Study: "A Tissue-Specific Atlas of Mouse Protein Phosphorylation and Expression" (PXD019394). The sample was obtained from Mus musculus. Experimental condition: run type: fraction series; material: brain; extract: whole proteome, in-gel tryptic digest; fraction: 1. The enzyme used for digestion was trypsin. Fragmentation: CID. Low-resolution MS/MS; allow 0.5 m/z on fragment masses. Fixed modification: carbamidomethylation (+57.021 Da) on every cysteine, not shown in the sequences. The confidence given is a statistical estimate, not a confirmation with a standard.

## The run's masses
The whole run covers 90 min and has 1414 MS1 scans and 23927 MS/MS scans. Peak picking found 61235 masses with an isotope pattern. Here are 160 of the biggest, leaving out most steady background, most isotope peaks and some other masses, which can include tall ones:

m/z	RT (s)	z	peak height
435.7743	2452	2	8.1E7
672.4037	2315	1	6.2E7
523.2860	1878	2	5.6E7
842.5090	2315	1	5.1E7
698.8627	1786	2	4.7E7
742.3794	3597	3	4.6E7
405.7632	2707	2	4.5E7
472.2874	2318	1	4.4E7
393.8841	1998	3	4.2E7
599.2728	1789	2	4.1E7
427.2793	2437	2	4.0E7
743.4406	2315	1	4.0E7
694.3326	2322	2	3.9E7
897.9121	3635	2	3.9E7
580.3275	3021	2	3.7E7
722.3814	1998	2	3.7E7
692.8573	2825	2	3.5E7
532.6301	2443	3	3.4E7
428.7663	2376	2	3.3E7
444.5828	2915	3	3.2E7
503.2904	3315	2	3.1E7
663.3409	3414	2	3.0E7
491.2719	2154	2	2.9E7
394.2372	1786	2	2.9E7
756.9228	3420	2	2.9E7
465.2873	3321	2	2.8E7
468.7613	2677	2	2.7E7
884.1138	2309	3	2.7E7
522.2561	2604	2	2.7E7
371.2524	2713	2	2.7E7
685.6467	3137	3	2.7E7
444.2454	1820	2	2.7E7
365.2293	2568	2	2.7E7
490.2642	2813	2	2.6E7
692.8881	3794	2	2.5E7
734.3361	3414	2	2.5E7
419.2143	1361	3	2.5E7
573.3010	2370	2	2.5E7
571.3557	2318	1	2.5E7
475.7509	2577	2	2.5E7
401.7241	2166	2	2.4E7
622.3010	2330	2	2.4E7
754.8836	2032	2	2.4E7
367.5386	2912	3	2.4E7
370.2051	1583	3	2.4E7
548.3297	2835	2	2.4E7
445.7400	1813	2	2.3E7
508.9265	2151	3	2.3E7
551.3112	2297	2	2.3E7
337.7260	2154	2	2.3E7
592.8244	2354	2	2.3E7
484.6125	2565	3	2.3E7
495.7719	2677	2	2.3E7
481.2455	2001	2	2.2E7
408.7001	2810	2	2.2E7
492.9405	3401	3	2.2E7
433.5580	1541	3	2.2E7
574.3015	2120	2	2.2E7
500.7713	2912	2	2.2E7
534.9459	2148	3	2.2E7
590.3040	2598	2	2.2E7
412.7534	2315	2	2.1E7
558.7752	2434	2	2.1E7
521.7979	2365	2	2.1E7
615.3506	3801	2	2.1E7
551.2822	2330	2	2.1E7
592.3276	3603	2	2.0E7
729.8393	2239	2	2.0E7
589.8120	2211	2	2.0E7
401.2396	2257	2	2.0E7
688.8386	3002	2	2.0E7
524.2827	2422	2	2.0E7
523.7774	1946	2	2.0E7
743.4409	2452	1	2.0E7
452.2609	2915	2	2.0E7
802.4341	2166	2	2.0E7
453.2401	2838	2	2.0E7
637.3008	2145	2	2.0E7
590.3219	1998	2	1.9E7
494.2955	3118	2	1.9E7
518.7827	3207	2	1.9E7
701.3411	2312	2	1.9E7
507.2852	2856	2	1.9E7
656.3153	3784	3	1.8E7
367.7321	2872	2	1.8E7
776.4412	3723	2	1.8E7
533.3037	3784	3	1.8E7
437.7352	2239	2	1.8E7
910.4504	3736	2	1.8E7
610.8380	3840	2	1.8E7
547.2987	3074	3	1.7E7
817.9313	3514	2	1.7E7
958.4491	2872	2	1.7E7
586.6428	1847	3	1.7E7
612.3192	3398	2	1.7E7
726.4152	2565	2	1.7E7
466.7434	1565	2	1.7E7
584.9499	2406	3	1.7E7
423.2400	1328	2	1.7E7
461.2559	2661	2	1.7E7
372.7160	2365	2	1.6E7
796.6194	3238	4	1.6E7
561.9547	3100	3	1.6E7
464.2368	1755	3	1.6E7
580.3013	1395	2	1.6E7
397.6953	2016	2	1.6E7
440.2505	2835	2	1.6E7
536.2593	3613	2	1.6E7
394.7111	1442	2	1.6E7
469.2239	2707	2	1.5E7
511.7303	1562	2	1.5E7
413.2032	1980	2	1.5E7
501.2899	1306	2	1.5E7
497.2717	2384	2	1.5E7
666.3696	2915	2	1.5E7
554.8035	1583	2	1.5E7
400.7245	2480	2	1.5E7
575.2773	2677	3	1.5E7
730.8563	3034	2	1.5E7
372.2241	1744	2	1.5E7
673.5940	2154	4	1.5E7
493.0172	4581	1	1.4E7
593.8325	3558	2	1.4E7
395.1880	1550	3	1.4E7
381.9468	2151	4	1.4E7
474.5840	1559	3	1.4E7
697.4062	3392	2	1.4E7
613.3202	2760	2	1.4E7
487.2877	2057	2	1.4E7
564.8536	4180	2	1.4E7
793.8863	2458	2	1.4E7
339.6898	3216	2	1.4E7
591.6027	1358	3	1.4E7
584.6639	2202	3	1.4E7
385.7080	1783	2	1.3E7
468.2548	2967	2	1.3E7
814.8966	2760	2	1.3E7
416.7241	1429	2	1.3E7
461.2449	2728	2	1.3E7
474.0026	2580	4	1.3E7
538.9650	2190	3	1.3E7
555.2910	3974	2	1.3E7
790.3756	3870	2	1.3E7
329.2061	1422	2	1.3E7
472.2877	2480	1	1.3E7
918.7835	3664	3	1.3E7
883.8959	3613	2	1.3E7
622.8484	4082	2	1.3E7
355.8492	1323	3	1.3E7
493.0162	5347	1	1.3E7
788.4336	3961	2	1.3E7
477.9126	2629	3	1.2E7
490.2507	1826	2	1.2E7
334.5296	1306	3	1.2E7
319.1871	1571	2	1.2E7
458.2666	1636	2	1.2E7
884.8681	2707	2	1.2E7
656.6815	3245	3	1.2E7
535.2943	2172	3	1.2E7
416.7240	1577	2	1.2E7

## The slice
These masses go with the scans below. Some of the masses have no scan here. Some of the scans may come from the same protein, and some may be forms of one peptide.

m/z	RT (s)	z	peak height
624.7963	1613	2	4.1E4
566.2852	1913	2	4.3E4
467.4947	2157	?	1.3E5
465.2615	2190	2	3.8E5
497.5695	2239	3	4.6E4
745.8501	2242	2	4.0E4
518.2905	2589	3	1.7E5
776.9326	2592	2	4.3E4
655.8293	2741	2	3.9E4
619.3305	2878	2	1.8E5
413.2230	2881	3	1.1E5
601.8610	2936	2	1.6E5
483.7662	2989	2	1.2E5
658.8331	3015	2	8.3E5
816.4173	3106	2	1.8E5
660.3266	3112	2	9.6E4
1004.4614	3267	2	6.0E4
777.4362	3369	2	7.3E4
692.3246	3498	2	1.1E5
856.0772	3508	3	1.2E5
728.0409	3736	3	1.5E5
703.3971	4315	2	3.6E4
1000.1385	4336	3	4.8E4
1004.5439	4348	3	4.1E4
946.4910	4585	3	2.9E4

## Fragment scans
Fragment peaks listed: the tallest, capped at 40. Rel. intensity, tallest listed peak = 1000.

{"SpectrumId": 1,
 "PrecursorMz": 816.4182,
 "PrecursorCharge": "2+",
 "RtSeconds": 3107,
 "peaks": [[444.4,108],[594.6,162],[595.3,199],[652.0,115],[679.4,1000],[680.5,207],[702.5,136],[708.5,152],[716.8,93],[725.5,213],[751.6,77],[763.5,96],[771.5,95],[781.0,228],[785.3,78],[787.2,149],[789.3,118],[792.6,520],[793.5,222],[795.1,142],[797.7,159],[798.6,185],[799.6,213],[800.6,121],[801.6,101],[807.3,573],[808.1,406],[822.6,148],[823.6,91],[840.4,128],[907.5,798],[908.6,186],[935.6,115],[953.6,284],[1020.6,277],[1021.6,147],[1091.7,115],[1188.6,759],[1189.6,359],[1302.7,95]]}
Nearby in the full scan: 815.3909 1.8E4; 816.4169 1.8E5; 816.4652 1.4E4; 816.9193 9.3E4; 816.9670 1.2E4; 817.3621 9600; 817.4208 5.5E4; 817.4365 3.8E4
Putative peptide: ISENPALDLPSQGYK
ID confidence: high, 99%
Annotated peaks: y6 at 679.4, y8 at 907.5, y11 at 1188.6, prec-H2O^2 at 807.3, y7 at 792.6, y11 13C at 1189.6, b9 at 953.6, y9 at 1020.6, y7 13C at 793.5, b7 at 725.5, y6 13C at 680.5, b6-NH3 at 595.3, y8 13C at 908.6, b7-NH3 at 708.5, y9 13C at 1021.6, b8 at 840.4, y12^2 at 652.0, b9-H2O at 935.6, y10 at 1091.7, b4 at 444.4, y12 at 1302.7

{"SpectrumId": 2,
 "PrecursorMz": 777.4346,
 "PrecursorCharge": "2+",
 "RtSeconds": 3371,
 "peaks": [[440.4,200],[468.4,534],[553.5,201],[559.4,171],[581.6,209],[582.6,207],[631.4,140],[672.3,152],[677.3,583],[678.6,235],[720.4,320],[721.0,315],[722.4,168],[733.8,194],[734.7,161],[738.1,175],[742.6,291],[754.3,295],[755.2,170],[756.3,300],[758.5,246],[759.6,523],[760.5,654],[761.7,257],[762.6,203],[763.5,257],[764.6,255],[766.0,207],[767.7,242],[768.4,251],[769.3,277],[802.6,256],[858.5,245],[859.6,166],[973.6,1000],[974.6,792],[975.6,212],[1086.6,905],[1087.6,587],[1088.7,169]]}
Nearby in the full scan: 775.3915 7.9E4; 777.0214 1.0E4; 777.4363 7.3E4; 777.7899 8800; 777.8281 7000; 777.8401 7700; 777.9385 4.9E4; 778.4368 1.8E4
Putative peptide: LGIAILN[+0.9840]GGNAGVQQK
ID confidence: very low, 35%
Could also be: LGIAILNGGN[+0.9840]AGVQQK [very low, 30%]; LGIAILNGGNAGVQQ[+0.9840]K [very low, 10%]; LGIAILNGGNAGVQ[+0.9840]QK [very low, 10%]
Positional isomers that this scan does not fully resolve.
Annotated peaks (best match): y10 at 973.6, y11 at 1086.6, y10 13C at 974.6, y11 13C at 1087.6, b5 at 468.4, y15^2 at 721.0, prec-H2O^2 at 768.4, y9 at 858.5, b6 at 581.6, a6 at 553.5, a5 at 440.4, y5 at 559.4, y9 13C at 859.6

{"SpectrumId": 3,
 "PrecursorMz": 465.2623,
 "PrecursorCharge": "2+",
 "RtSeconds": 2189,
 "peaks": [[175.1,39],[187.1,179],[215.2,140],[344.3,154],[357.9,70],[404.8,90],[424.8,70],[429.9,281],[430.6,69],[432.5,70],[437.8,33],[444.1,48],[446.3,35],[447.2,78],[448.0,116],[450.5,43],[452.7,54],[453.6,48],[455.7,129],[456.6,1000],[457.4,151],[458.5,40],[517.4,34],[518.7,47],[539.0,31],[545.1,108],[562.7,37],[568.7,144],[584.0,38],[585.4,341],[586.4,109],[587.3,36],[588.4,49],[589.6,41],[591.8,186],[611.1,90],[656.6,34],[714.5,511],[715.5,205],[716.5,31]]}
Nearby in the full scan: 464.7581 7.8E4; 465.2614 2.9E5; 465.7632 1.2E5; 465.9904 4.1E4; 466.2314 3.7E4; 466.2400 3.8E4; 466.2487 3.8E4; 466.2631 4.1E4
Putative peptide: NTQIQLGR
ID confidence: low, 40%
Annotated peaks: prec-H2O^2 at 456.6, y6 at 714.5, b5 at 585.4, y6 13C at 715.5, b3 at 344.3, y2-NH3 at 215.2, y6^2 at 357.9, y1 at 175.1

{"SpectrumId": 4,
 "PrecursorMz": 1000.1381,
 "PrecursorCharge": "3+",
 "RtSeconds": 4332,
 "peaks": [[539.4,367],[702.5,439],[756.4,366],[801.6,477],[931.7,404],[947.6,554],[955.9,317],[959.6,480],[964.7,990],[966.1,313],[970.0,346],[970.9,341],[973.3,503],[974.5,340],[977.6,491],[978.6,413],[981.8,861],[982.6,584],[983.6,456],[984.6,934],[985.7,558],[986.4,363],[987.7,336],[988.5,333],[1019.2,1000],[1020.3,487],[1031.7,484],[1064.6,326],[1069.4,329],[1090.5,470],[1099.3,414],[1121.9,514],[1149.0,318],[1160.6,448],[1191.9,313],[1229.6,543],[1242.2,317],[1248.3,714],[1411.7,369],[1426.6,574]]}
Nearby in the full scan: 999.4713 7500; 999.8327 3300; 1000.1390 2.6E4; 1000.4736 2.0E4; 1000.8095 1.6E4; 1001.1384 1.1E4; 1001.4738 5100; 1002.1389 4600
Putative peptide: STPDPEESPQELTDLAQETEVQAENIK
ID confidence: fairly high, 90%
Annotated peaks: b18^2 at 984.6, y9 at 1031.7, y7 at 801.6, y10 at 1160.6, y6 at 702.5, b13 at 1411.7, b7 at 756.4, b21^2 at 1149.0, y17^2 at 966.1

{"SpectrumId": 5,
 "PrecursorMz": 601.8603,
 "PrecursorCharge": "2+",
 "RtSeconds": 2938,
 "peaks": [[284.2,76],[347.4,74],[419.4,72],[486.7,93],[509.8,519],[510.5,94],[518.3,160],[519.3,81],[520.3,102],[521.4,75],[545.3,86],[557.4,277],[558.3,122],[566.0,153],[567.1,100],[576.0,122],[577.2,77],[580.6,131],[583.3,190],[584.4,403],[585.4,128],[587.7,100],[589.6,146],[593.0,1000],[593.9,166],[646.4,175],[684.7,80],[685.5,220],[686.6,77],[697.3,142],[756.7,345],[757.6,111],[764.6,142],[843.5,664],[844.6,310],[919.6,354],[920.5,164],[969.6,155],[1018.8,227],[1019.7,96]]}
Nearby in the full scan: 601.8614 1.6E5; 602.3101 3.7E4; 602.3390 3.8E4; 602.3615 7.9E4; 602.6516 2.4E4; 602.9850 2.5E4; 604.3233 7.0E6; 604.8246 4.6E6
Putative peptide: IAVYAQPIISK
ID confidence: high, 99%
Annotated peaks: prec-H2O^2 at 593.0, y9^2 at 509.8, y8 at 919.6, y7 at 756.7, y5 at 557.4, y6 at 685.5, b6 at 646.4, y8 13C at 920.5, b5 at 518.3, b9 at 969.6, y5 13C at 558.3, y7 13C at 757.6, y10^2 at 545.3, y6 13C at 686.6, b3 at 284.2, y3 at 347.4, a4 at 419.4

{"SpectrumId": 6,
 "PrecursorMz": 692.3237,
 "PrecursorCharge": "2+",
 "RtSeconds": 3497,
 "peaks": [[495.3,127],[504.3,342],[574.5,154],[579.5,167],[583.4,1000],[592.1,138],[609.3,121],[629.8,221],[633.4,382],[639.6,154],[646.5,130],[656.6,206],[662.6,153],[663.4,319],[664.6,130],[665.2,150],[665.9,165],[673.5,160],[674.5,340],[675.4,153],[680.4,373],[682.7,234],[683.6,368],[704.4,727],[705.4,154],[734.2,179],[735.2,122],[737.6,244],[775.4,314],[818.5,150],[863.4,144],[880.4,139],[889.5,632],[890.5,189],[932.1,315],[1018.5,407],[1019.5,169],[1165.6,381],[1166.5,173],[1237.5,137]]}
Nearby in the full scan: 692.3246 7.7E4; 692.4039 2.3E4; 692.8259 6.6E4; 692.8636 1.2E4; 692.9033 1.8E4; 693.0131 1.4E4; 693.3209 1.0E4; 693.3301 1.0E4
Putative peptide: AFFENAAEDLEK
ID confidence: high, 99%
Annotated peaks: y10^2 at 583.4, y6 at 704.4, y8 at 889.5, y9 at 1018.5, y5 at 633.4, y10 at 1165.6, b6 at 680.4, prec-H2O^2 at 683.6, y4 at 504.3, y7 at 775.4, y8 13C at 890.5, y10 13C at 1166.5, y9 13C at 1019.5, y10-H2O^2 at 574.5, y6 13C at 705.4, b8-NH3 at 863.4, b8 at 880.4, b11 at 1237.5, b4 at 495.3, b5 at 609.3

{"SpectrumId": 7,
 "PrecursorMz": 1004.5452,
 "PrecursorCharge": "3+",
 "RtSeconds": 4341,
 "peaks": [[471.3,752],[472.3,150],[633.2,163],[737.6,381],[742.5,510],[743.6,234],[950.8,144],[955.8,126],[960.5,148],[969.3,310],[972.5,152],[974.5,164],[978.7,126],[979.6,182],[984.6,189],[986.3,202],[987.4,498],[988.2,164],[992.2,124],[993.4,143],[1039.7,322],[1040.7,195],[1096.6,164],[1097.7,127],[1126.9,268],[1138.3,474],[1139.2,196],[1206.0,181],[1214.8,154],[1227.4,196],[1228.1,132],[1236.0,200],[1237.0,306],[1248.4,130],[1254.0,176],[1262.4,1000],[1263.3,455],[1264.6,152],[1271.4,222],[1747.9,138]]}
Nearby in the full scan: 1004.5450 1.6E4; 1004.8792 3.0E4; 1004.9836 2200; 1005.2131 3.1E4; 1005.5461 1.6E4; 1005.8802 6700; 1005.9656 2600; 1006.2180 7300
Putative peptide: ELGIQPVPLQTITNENPAGPSLGTIPQAR
ID confidence: fairly high, 90%
Annotated peaks: b25-H2O^2 at 1262.4, y4 at 471.3, y7 at 742.5, b19^2 at 987.4, y22^2 at 1138.3, b7 at 737.6, y10 at 1039.7, y19^2 at 969.3, b22-H2O^2 at 1126.9, y7 13C at 743.6, b25^2 at 1271.4, y24-H2O^2 at 1227.4, y10 13C at 1040.7, b24-H2O^2 at 1206.0, y11 at 1096.6, y13^2 at 633.2, b24^2 at 1214.8, y13 at 1264.6, y4 13C at 472.3, b16 at 1747.9, y11 13C at 1097.7

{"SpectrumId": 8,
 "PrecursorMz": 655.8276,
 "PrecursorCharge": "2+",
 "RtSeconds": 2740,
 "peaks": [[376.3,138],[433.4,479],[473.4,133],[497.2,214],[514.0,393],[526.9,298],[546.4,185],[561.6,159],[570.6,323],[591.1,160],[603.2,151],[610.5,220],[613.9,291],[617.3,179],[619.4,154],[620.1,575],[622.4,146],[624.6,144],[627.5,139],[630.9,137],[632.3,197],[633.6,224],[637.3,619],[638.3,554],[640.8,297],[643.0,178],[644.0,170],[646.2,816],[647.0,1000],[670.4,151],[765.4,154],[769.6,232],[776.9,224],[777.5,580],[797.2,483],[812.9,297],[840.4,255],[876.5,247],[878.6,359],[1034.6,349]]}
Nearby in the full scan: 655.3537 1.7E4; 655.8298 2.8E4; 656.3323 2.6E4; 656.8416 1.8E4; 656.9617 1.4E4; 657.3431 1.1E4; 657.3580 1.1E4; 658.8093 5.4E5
Putative peptide: LYSAVCALGNSR
ID confidence: high, 99%
Annotated peaks: prec-H2O^2 at 647.0, y7 at 777.5, y4 at 433.4, b8 at 878.6, y10 at 1034.6, y8 at 876.5, y5 at 546.4, y6 at 617.3, b7 at 765.4, y3 at 376.3

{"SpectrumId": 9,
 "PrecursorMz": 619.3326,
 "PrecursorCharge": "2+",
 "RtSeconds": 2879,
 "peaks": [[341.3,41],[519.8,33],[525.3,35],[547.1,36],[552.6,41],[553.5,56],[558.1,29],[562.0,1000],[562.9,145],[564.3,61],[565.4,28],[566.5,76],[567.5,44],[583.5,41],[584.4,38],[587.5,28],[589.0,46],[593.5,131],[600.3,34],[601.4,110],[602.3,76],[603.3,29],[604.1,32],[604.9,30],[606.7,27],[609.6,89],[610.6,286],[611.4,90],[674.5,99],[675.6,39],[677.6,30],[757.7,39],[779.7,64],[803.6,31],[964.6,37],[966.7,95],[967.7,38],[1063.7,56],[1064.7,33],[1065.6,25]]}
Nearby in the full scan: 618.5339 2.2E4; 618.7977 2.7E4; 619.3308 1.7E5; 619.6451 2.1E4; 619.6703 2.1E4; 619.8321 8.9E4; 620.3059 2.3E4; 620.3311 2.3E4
Putative peptide: DRYEISSLVR
ID confidence: fairly high, 90%
Annotated peaks: y9^2 at 562.0, prec-H2O^2 at 610.6, y6 at 674.5, y8 at 966.7, b4 at 564.3, b9 at 1063.7, y6 13C at 675.6, y8 13C at 967.7, b8 at 964.6, b9 13C at 1064.7, y7 at 803.6, b4 13C at 565.4

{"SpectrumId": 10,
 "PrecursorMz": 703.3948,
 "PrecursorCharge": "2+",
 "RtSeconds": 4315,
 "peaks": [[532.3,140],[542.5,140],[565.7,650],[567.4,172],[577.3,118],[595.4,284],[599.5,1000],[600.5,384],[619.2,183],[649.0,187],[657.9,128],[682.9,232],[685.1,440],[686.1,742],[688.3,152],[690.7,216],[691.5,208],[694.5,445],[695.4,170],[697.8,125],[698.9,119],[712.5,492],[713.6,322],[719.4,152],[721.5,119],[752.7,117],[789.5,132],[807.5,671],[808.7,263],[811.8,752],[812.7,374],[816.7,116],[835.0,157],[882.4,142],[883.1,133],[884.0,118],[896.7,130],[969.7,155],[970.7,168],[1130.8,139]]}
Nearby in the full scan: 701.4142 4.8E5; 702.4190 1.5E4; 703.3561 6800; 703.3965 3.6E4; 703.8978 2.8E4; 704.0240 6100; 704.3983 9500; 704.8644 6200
Putative peptide: YLCSAVLPLLTR
ID confidence: high, 99%
Annotated peaks: y5 at 599.5, y7 at 811.8, b7 at 807.5, y10^2 at 565.7, y6 at 712.5, prec-H2O^2 at 694.5, y5 13C at 600.5, y7 13C at 812.7, b5 at 595.4, a5 at 567.4, y9 at 969.7, b10 at 1130.8, b7-H2O at 789.5, b5-H2O at 577.3

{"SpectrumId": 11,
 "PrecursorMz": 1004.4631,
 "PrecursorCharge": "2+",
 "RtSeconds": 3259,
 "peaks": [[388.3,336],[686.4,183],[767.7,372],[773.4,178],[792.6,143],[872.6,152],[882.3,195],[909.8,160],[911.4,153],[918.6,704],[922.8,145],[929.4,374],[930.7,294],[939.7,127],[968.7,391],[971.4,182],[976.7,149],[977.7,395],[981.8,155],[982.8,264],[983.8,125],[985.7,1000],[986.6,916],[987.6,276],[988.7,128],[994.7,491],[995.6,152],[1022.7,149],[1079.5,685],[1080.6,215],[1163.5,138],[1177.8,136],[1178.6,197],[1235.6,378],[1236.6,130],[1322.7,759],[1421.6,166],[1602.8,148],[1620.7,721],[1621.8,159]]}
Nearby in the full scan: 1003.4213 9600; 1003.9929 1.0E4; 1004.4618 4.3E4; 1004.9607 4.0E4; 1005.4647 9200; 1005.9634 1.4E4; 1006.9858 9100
Putative peptide: GDPETSVSGVGDDFSGLPSGK
ID confidence: fairly high, 90%
Annotated peaks: y14 at 1322.7, b17 at 1620.7, y19^2 at 918.6, y11 at 1079.5, y13 at 1235.6, b10 at 929.4, y4 at 388.3, y11 13C at 1080.6, y12 at 1178.6, b7 at 686.4, b8 at 773.4, y15 at 1421.6, b17 13C at 1621.8, b10-H2O at 911.4, y10 at 1022.7, b17-H2O at 1602.8, y8 at 792.6, y13 13C at 1236.6

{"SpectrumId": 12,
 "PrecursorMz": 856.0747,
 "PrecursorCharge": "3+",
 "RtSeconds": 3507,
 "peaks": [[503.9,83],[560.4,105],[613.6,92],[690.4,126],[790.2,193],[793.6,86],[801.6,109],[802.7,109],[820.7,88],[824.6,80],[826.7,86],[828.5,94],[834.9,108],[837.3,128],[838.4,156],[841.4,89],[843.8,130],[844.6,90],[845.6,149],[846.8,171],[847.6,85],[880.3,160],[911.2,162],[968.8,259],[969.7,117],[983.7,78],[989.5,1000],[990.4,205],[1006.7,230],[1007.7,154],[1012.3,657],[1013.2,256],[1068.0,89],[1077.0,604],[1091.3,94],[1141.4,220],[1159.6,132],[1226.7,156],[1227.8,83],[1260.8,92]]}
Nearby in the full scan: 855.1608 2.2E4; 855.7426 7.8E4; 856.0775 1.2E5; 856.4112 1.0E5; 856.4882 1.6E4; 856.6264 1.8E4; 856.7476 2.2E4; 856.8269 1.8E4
Putative peptide: IGNEESDLEEACVLPHSPIN[+0.9840]VDK
ID confidence: medium, 80%
Could also be: IGNEESDLEEACVLPHSPINVDK picked at isotope +1 [very low, 10%]
The 1 Da shift has two readings: isotope or deamidation.
Annotated peaks (best match): b18^2 at 989.5, y18^2 at 1012.3, y19^2 at 1077.0, y20^2 at 1141.4, y12^2 at 690.4, b8-NH3 at 841.4

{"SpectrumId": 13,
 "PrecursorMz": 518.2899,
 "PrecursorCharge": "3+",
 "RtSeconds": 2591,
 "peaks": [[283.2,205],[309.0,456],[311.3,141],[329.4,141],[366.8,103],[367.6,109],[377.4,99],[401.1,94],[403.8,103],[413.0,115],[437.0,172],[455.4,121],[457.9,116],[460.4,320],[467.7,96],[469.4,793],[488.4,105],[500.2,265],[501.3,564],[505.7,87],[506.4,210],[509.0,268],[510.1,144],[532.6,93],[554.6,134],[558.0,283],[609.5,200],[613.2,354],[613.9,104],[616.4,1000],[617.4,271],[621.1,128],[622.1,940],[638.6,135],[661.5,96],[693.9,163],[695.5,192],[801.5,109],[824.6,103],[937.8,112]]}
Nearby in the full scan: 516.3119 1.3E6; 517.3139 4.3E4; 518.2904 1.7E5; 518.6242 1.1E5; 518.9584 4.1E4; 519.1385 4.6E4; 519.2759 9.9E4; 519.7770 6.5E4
Putative peptide: VTKPEPTALPGLDSK
ID confidence: fairly high, 90%
Annotated peaks: y6 at 616.4, b9^2 at 469.4, y6^2 at 309.0, y12^2 at 613.2, b9-H2O^2 at 460.4, y6 13C at 617.4, b10-H2O^2 at 509.0, y10^2 at 500.2, b3-H2O at 311.3, b3 at 329.4, b8^2 at 413.0, b8-H2O^2 at 403.8, b8 at 824.6, b7^2 at 377.4, y8^2 at 401.1

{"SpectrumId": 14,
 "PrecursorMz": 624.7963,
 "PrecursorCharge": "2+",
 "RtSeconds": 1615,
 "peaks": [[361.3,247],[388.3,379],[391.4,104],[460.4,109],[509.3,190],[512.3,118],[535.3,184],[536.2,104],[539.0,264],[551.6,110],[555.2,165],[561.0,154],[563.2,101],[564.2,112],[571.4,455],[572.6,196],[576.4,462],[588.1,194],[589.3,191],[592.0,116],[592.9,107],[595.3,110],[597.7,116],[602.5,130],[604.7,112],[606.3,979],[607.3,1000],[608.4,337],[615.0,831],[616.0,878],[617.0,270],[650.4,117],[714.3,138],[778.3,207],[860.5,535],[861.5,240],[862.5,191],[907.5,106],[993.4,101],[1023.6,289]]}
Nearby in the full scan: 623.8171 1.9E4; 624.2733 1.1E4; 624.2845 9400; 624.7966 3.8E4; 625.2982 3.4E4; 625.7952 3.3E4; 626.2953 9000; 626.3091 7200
Putative peptide: GPTSQQDFPSGK
ID confidence: fairly high, 90%
Annotated peaks: prec-H2O^2 at 616.0, y4 at 388.3, y7 at 778.3, y5 at 535.3, b7 at 714.3, y6 at 650.4, y9 at 993.4

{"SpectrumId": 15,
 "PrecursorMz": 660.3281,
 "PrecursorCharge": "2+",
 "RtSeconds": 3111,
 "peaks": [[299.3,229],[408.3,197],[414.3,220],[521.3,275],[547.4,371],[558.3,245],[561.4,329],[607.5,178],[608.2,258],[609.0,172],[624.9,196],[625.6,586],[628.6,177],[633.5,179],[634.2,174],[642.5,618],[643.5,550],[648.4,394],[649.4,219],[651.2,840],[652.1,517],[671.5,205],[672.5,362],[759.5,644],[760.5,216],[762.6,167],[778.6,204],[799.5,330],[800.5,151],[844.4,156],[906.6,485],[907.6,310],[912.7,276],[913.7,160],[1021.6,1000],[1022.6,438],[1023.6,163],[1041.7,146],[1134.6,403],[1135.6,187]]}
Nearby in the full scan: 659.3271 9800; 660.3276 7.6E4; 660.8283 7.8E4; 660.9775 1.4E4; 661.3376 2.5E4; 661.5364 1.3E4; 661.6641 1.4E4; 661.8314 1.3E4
Putative peptide: NALDFSPVEEAK
ID confidence: high, 99%
Annotated peaks: y9 at 1021.6, prec-H2O^2 at 651.2, y7 at 759.5, y8 at 906.6, y9 13C at 1022.6, y10 at 1134.6, b6 at 648.4, y6 at 672.5, b5 at 561.4, y8 13C at 907.6, y5-NH3 at 558.3, b3 at 299.3, b4 at 414.3, b6 13C at 649.4, y7 13C at 760.5, y10 13C at 1135.6, b8 at 844.4

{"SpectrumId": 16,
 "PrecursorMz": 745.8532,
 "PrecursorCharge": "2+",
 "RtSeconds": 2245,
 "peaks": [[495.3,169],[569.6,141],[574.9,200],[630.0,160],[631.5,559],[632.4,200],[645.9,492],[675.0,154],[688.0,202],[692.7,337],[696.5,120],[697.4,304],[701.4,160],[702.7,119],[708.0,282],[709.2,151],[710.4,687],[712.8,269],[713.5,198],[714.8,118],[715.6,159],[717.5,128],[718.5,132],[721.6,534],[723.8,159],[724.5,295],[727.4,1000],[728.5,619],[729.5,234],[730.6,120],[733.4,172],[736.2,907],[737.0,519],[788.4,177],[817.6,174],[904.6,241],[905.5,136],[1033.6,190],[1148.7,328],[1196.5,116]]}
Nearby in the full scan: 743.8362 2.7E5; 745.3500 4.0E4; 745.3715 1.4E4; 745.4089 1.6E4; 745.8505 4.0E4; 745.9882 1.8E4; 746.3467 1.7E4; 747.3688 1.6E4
Putative peptide: DIIDESGQHNFSK picked at isotope +1
ID confidence: high, 99%
Annotated peaks: prec-H2O^2 at 736.2, y11^2 at 631.5, y10 at 1148.7, y8 at 904.6, y12^2 at 688.0, y5 at 632.4, y10^2 at 574.9, y9 at 1033.6, y7 at 817.6, y4 at 495.3, y8 13C at 905.5

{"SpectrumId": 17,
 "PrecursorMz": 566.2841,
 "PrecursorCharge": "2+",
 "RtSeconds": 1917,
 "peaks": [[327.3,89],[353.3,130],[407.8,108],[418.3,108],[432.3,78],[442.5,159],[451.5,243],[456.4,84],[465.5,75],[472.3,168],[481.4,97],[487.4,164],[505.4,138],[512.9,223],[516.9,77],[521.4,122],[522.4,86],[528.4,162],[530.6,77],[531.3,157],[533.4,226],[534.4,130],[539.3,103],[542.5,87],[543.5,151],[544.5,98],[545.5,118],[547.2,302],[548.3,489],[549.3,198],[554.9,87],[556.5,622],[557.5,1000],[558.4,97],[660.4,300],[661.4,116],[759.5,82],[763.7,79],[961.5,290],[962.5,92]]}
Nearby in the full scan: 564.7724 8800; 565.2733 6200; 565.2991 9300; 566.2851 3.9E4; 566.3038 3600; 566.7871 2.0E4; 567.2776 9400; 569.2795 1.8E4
Putative peptide: VASDVEIDGAR
ID confidence: high, 99%
Annotated peaks: prec-H2O^2 at 557.5, y6 at 660.4, y9 at 961.5, b5 at 472.3, y5 at 531.3, y6 13C at 661.4, y4 at 418.3, y9^2 at 481.4, y9 13C at 962.5, y7 at 759.5, y10^2 at 516.9

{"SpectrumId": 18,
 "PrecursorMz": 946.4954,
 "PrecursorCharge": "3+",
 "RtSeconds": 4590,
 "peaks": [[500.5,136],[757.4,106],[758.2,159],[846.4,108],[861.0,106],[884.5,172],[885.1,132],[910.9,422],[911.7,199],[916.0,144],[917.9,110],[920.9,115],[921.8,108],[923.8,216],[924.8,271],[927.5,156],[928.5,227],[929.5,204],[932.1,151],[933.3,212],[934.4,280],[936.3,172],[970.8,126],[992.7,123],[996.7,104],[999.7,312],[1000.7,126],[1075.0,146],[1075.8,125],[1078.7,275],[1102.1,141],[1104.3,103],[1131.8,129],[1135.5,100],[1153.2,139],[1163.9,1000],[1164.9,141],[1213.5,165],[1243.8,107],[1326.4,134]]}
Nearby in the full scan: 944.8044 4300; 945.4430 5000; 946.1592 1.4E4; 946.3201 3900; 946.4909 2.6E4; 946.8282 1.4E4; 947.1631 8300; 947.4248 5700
Putative peptide: QGPEVGLGDLSEIIGKDEPPTLESTVR picked at isotope +1
ID confidence: fairly high, 90%
Annotated peaks: y22^2 at 1163.9, b18-H2O^2 or b18-NH3^2 at 910.9, y9 at 999.7, y20^2 at 1078.7, y8-H2O or y25^3 at 884.5, y17^2 at 936.3, y23^2 at 1213.5, y9^2 at 500.5, y25^2 at 1326.4, y9 13C at 1000.7, y18^2 at 992.7, y11 at 1243.8, y21^3 at 757.4, y21^2 at 1135.5

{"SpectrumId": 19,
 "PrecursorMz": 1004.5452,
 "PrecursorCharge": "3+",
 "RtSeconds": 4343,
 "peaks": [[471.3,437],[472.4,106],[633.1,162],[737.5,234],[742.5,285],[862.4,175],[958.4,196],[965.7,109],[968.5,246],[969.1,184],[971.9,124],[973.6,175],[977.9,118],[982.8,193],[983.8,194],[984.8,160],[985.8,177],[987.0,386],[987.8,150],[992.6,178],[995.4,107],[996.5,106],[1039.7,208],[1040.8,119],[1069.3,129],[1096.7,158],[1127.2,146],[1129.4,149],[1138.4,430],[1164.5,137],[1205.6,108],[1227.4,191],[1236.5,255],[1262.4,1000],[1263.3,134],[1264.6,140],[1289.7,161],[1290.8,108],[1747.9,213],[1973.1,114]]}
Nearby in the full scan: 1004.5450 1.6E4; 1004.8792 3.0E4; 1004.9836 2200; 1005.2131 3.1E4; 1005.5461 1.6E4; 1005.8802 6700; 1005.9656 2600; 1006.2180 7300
Same precursor as scan 7 and at about the same time. Shared peaks include scan 7's b19^2, y4, y7, y10, y11, y13^2, y19^2 and y22^2.
Putative peptide: ELGIQPVPLQTITNENPAGPSLGTIPQAR
ID confidence: fairly high, 90%
Annotated peaks: b25-H2O^2 at 1262.4, y4 at 471.3, y22^2 at 1138.4, b19^2 at 987.0, y7 at 742.5, y24^2 at 1236.5, b7 at 737.5, b16 at 1747.9, y10 at 1039.7, b18^2 at 958.4, y24-H2O^2 at 1227.4, y19^2 at 969.1, y17^2 at 862.4, y13^2 at 633.1, b12 at 1289.7, y11 at 1096.7, y22-H2O^2 at 1129.4, b23^2 at 1164.5, y10 13C at 1040.8, b19 at 1973.1, b24-H2O^2 at 1205.6, b12 13C at 1290.8, y4 13C at 472.4

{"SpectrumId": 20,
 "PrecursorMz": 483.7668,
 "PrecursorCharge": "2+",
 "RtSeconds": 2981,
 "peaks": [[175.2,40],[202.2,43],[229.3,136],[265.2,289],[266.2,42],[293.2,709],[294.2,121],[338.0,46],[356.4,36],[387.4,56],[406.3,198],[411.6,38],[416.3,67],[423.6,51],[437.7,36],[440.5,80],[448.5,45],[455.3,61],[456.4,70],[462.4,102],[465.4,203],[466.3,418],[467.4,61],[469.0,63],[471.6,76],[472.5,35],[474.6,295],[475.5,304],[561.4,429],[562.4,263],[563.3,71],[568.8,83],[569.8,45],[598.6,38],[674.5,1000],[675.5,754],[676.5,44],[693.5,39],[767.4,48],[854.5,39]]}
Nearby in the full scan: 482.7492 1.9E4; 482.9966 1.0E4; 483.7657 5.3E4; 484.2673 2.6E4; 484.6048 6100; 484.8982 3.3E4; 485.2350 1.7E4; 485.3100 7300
Against scan 9, this peptide measures about 271.13 Da lighter. Shared peaks include scan 9's y6. Shifted by that mass: that scan's b4 to 293.2 (b2 here), b8 to 693.5 (b6 here).
Putative peptide: YEISSLVR
ID confidence: high, 99%
Annotated peaks: y6 at 674.5, b2 at 293.2, y5 at 561.4, a2 at 265.2, a4 at 465.4, b3 at 406.3, y4-H2O at 456.4, y3 at 387.4, y6^2 at 338.0, y1 at 175.2, b6 at 693.5

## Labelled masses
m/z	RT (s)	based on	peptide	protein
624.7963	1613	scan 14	GPTSQQDFPSGK	Vps13b
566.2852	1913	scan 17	VASDVEIDGAR	Vps13b
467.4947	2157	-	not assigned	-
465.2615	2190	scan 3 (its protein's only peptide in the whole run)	NTQIQLGR (only a guess)	Polr1a, if the peptide is right (rests on one peptide)
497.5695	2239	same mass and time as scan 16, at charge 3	DIIDESGQHNFSK picked at isotope +1	Ryr3
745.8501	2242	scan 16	DIIDESGQHNFSK picked at isotope +1	Ryr3
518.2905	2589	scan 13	VTKPEPTALPGLDSK	Herc2
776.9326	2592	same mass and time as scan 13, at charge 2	VTKPEPTALPGLDSK	Herc2
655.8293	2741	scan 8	LYSAVCALGNSR	Ryr3
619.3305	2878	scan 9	DRYEISSLVR	Acan
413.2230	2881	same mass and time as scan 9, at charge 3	DRYEISSLVR	Acan
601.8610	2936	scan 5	IAVYAQPIISK	Ryr3
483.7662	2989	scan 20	YEISSLVR	Acan
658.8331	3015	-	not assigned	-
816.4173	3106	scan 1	ISENPALDLPSQGYK	Ryr3
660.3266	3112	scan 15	NALDFSPVEEAK	Ryr3
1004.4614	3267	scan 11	GDPETSVSGVGDDFSGLPSGK	Acan
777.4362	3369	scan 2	LGIAILN[+0.9840]GGNAGVQQK (only a guess)	Ryr3, if the peptide is right
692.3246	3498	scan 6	AFFENAAEDLEK	Ryr3
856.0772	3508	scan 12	IGNEESDLEEACVLPHSPIN[+0.9840]VDK (uncertain)	Herc2
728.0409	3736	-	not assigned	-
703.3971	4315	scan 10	YLCSAVLPLLTR	Ryr3
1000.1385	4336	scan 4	STPDPEESPQELTDLAQETEVQAENIK	Utrn
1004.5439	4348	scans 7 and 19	ELGIQPVPLQTITNENPAGPSLGTIPQAR	Herc2
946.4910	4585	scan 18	QGPEVGLGDLSEIIGKDEPPTLESTVR picked at isotope +1	Ryr3

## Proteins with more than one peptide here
- Scans 1, 5, 6, 8, 10, 15, 16 and 18: 8 peptides of Ryanodine receptor 3 (Ryr3, A2AGL3). These scans cover residues 1564-1575, 2249-2263, 2414-2425, 2953-2964, 3193-3203, 3785-3797, 4287-4313 and 4573-4584 of its 4863 residues. Scan 2 may belong here too.
- Scans 7, 12, 13 and 19: 3 peptides of E3 ubiquitin-protein ligase HERC2 (Herc2, Q4U2R1). These scans cover residues 748-762, 1573-1595 and 1757-1785 of its 4836 residues.
- Scans 9, 11 and 20: 3 peptides of Aggrecan core protein (Acan, Q61282). These scans cover residues 1172-1192 and 2066-2075 of its 2132 residues.
- Scans 14 and 17: 2 peptides of Intermembrane lipid transfer protein VPS13B (Vps13b, Q80TY5). These scans cover residues 550-561 and 3907-3917 of its 3993 residues.